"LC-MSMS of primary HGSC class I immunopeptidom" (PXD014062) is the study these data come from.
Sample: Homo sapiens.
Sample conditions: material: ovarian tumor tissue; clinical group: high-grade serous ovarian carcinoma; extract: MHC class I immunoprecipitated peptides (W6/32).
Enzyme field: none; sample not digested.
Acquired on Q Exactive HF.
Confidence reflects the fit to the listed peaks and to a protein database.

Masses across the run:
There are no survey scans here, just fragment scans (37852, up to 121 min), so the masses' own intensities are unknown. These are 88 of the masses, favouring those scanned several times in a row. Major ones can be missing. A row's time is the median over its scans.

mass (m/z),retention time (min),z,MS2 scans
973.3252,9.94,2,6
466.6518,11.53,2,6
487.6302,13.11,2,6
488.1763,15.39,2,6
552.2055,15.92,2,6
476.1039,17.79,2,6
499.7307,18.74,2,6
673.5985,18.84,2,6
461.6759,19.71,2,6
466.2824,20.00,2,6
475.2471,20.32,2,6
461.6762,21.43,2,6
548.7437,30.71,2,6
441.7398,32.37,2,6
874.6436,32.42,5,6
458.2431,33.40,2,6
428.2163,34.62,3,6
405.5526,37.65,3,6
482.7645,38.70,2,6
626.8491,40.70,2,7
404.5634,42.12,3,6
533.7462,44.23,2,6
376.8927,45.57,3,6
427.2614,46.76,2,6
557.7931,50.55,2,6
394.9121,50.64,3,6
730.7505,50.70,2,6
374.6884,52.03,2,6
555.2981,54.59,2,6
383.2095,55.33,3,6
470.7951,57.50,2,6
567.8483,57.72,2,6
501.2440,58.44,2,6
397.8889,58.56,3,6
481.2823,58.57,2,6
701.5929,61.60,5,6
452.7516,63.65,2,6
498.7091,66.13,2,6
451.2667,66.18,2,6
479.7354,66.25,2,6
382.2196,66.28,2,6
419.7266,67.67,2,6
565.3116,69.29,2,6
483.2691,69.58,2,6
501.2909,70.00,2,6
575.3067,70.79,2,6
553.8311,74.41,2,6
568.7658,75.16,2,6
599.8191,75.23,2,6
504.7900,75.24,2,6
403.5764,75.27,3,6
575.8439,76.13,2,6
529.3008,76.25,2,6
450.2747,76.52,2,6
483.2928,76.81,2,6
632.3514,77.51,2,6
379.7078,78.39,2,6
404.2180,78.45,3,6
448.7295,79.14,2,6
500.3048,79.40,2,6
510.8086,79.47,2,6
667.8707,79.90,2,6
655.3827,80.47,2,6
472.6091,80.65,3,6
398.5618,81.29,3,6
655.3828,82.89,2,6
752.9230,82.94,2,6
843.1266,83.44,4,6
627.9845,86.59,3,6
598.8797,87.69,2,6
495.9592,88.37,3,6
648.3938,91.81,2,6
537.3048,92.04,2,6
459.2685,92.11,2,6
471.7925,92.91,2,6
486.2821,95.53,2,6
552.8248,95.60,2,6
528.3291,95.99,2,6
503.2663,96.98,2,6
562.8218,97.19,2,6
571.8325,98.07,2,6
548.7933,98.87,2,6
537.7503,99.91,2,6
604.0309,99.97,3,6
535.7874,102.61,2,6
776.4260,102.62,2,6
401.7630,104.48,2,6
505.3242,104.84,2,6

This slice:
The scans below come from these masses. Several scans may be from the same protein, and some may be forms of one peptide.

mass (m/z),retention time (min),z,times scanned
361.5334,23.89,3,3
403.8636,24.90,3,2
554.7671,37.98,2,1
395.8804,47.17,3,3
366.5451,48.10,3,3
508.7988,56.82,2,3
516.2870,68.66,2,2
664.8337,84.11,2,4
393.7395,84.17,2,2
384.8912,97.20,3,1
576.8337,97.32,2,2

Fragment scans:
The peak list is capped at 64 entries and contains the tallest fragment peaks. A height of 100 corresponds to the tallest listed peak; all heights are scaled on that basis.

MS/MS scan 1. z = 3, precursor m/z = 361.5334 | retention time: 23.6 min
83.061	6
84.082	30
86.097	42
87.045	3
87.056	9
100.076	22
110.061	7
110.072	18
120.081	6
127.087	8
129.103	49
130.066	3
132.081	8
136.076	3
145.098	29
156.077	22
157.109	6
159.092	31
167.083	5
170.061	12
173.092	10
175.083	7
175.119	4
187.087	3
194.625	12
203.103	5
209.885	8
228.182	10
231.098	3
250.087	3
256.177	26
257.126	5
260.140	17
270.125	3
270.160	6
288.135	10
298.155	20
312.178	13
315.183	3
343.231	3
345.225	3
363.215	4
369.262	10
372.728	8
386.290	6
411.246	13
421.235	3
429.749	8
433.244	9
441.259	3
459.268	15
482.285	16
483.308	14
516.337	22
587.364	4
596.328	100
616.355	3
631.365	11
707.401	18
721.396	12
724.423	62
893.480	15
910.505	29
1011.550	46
Plausible peptides:
* ATWKNAVRH	very strong
Protein: Forkhead box protein P1 (FOXP1, Q9H334) (or a close relative)
Annotation: 84.082: imm(K-17), 87.056: imm(N), 110.072: imm(H), 145.098: a2, 156.077: y1, 159.092: imm(W), 173.092: b2, 228.182: internal-VR-28, 256.177: internal-VR, 260.140: internal-TW-28, 270.125: internal-TW-18, 288.135: internal-TW, 312.178: y2, 315.183: internal-WK, 411.246: y3, 441.259: internal-NAVR, 482.285: y4, 596.328: y5, 707.401: y6-17, 724.423: y6, 893.480: y7-17, 910.505: y7, 1011.550: y8

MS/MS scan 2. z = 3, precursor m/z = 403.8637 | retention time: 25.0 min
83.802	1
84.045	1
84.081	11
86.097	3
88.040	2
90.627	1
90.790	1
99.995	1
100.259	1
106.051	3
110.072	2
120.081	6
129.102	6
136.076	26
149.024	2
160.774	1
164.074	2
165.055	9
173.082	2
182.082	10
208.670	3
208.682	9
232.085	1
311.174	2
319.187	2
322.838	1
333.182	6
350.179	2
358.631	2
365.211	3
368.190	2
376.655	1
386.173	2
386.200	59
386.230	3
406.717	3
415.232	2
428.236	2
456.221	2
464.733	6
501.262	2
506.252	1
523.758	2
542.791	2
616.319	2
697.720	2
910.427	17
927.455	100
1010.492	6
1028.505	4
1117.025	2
Plausible peptides:
* SRQRHFDTY	very strong
Protein: Plakophilin-2 (PKP2, Q99959)
Annotation: 84.045: imm(Q-17), 88.040: imm(D), 110.072: imm(H), 120.081: imm(F), 136.076: imm(Y), 182.082: y1, 333.182: b5(2+), 406.717: b6(2+), 910.427: b7-17, 927.455: b7, 1010.492: b8-18, 1028.505: b8

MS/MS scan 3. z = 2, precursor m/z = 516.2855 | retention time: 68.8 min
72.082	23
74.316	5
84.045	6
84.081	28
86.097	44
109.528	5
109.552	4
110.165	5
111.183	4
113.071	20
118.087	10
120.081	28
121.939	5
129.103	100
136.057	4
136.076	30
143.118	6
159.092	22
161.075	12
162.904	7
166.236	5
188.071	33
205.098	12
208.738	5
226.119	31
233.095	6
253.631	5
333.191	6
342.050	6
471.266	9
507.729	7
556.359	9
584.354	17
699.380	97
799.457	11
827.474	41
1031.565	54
Plausible peptides:
* GRSGLLDKW	very strong
Protein: Signal peptidase complex subunit 2 (SPCS2, Q15005)
Annotation: 84.081: imm(K-17), 86.097: imm(L/I), 159.092: imm(W), 205.098: y1, 333.191: y2, 471.266: b5, 556.359: a6, 584.354: b6, 699.380: b7, 827.474: b8, 1031.565: prec

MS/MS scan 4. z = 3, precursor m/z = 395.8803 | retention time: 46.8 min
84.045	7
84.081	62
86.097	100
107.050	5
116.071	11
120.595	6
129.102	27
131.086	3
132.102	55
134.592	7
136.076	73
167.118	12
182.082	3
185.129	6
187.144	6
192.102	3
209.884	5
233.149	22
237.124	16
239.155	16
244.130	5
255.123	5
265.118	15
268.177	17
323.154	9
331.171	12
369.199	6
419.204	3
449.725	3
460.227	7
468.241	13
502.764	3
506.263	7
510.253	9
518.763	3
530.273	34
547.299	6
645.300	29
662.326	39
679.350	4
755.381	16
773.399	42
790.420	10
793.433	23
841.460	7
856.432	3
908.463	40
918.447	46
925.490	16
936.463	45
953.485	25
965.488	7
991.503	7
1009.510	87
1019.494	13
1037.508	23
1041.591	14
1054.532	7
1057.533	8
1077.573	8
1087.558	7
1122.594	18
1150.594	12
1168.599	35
Plausible peptides:
* KRFDDKYTL	very strong
Protein: Signal peptidase complex subunit 2 (SPCS2, Q15005)
Annotation: 84.081: imm(K-17), 86.097: imm(L/I), 132.102: y1, 134.592: b2-17(2+), 136.076: imm(Y), 233.149: y2, 237.124: internal-YT-28, 244.130: internal-DK, 265.118: internal-YT, 268.177: b2-17, 323.154: b5-17(2+), 419.204: internal-RFD, 468.241: b7-18(2+), 518.763: b8-18(2+), 530.273: b4-17, 547.299: b4, 645.300: b5-17, 662.326: b5, 773.399: b6-17, 790.420: b6, 925.490: a7, 936.463: b7-17, 953.485: b7, 1037.508: b8-17, 1054.532: b8, 1057.533: y8

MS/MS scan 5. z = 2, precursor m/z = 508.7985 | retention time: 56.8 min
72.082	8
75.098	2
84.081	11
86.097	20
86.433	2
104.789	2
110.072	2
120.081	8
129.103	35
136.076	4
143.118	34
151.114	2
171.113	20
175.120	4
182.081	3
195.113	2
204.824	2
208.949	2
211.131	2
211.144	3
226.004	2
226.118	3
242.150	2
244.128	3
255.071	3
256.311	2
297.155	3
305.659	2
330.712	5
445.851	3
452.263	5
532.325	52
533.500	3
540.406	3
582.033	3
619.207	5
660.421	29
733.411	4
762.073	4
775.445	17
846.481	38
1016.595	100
Plausible peptides:
* GLADKPLFR	very strong
Protein: Multiple PDZ domain protein (MPDZ, O75970)
Annotation: 84.081: imm(K-17), 86.097: imm(L/I), 120.081: imm(F), 143.118: a2, 171.113: b2, 175.120: y1, 211.144: internal-PL, 242.150: b3, 244.128: internal-DK, 330.712: y5(2+), 532.325: y4, 660.421: y5, 775.445: y6, 846.481: y7, 1016.595: prec

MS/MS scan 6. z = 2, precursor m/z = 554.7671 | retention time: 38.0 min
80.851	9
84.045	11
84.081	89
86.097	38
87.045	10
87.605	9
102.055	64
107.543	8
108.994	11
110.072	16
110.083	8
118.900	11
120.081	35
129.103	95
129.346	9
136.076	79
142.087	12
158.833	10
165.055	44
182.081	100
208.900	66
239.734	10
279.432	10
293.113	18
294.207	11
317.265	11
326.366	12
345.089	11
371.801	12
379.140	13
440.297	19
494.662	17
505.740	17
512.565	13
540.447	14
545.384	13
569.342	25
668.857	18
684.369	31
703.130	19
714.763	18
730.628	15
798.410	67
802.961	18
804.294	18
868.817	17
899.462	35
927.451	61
Plausible peptides:
* ARVIEDNEY	very strong
Protein: Tyrosine-protein kinase Lyn (LYN, P07948) (or a close relative)
Annotation: 84.045: imm(E-18), 86.097: imm(L/I), 102.055: imm(E), 136.076: imm(Y), 182.081: y1, 293.113: y2-18, 440.297: b4, 569.342: b5, 684.369: b6, 798.410: b7, 899.462: a8, 927.451: b8

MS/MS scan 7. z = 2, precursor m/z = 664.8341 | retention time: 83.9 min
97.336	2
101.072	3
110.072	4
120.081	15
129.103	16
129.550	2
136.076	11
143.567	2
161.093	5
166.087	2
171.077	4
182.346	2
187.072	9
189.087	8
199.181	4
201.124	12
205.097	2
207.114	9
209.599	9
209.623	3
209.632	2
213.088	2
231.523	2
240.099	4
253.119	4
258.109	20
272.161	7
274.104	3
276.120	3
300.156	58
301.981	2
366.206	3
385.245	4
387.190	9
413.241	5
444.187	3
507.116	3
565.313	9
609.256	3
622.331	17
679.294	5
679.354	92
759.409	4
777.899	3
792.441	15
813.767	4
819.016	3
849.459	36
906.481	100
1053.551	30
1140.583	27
Plausible peptides:
* TSSFGGLGGGSVRF	very strong
Protein: Keratin, type I cytoskeletal 19 (KRT19, P08727) (or a close relative)
Annotation: 120.081: imm(F), 161.093: a2, 166.087: y1, 171.077: b2-18, 189.087: b2, 205.097: internal-FG, 258.109: b3-18, 276.120: b3, 565.313: y5, 622.331: y6, 679.354: y7, 792.441: y8, 849.459: y9, 906.481: y10, 1053.551: y11, 1140.583: y12

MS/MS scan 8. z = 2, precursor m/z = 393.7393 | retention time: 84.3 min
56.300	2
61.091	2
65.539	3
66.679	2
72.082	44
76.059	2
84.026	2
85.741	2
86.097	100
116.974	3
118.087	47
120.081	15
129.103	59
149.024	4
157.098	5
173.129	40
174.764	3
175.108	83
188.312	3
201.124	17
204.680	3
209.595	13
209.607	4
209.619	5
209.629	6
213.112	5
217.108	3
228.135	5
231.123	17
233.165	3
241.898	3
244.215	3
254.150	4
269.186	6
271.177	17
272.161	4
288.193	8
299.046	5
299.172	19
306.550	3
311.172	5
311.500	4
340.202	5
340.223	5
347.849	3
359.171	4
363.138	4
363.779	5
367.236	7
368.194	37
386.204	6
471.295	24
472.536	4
Plausible peptides:
* SLAGGIIGV	strong
Protein: Heterogeneous nuclear ribonucleoprotein K (HNRNPK, P61978)
Annotation: 72.082: imm(V), 86.097: imm(L/I), 118.087: y1, 157.098: y2-18, 173.129: a2, 175.108: y2, 201.124: b2, 228.135: internal-GGI, 254.150: b3-18, 272.161: b3, 288.193: y3, 299.172: internal-LAGG, 311.172: b4-18, 368.194: b5-18, 386.204: b5

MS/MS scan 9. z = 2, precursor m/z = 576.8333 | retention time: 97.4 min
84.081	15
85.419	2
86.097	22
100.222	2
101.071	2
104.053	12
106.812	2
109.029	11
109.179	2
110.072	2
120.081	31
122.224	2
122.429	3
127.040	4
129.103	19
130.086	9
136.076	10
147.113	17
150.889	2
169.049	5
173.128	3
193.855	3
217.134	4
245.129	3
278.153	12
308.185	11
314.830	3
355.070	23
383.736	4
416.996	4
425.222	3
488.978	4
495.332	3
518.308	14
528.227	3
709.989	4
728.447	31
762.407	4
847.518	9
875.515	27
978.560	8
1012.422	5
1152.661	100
Plausible peptides:
* RTIFPLFMK	very strong
Protein: Beta-catenin-like protein 1 (CTNNBL1, Q8WYA6)
Annotation: 84.081: imm(K-17), 86.097: imm(L/I), 104.053: imm(M), 120.081: imm(F), 129.103: y1-18, 130.086: y1-17, 147.113: y1, 217.134: internal-FP-28, 245.129: internal-FP, 278.153: y2, 308.185: b5(2+), 425.222: y3, 518.308: b4, 728.447: b6, 847.518: a7, 875.515: b7, 1152.661: prec

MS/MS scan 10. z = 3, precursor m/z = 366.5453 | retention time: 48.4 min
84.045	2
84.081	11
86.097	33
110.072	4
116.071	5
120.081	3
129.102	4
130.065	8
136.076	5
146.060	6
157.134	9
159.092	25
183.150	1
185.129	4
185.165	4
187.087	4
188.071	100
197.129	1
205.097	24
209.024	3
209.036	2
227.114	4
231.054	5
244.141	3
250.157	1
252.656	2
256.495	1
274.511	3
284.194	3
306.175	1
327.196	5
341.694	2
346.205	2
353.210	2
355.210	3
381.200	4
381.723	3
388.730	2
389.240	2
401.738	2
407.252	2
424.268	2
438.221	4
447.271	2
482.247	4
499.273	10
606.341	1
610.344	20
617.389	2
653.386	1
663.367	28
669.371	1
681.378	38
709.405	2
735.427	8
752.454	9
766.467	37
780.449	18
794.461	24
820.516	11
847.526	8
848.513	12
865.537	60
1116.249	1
Plausible peptides:
* SRHTKAIVW	very strong
Protein: ATP-citrate synthase (ACLY, P53396)
Annotation: 84.081: imm(K-17), 86.097: imm(L/I), 110.072: imm(H), 159.092: imm(W), 187.087: y1-18, 205.097: y1, 227.114: b2-17, 244.141: b2, 381.200: b3, 388.730: b7-18(2+), 447.271: b8(2+), 482.247: b4, 610.344: b5, 653.386: a6, 663.367: b6-18, 681.378: b6, 766.467: a7, 794.461: b7

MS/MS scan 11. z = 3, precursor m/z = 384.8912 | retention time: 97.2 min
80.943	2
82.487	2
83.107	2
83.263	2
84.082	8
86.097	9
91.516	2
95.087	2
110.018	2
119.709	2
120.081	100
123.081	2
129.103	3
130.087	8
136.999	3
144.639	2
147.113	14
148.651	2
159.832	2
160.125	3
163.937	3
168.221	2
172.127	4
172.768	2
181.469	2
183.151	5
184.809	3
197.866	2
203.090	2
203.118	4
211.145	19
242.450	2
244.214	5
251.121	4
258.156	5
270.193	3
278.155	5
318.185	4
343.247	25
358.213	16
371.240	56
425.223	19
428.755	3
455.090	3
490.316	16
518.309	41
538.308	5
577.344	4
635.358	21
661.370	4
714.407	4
Same neutral mass as scan 9, at another charge and at about the same time. Recurring here: that scan's b4, y1, y2 and y3.
Plausible peptides:
* RTIFPLFMK	very strong
Protein: Beta-catenin-like protein 1 (CTNNBL1, Q8WYA6)
Annotation: 84.082: imm(K-17), 86.097: imm(L/I), 120.081: imm(F), 129.103: y1-18, 130.087: y1-17, 147.113: y1, 183.151: internal-PL-28, 211.145: internal-PL, 258.156: b2, 278.155: y2, 318.185: y5(2+), 343.247: a3, 358.213: internal-IFP, 371.240: b3, 425.223: y3, 490.316: a4, 518.309: b4, 538.308: y4, 635.358: y5

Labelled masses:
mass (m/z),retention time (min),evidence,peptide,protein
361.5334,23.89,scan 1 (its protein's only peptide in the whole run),ATWKNAVRH,FOXP1 (or a close relative) (rests on one peptide)
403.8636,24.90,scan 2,SRQRHFDTY,PKP2
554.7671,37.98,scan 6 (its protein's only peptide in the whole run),ARVIEDNEY,LYN (or a close relative) (rests on one peptide)
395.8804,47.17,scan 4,KRFDDKYTL,SPCS2
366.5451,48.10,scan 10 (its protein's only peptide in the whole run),SRHTKAIVW,ACLY (rests on one peptide)
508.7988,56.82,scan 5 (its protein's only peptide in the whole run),GLADKPLFR,MPDZ (rests on one peptide)
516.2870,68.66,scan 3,GRSGLLDKW,SPCS2
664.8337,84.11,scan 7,TSSFGGLGGGSVRF,KRT19 (or a close relative)
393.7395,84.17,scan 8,SLAGGIIGV,HNRNPK
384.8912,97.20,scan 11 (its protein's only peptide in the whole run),RTIFPLFMK,CTNNBL1 (rests on one peptide)
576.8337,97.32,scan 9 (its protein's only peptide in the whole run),RTIFPLFMK,CTNNBL1 (rests on one peptide)

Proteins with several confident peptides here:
- Scans 3 and 4: 2 peptides of Signal peptidase complex subunit 2 (SPCS2, Q15005). These scans cover residues 31-39 and 164-172 of its 226 residues.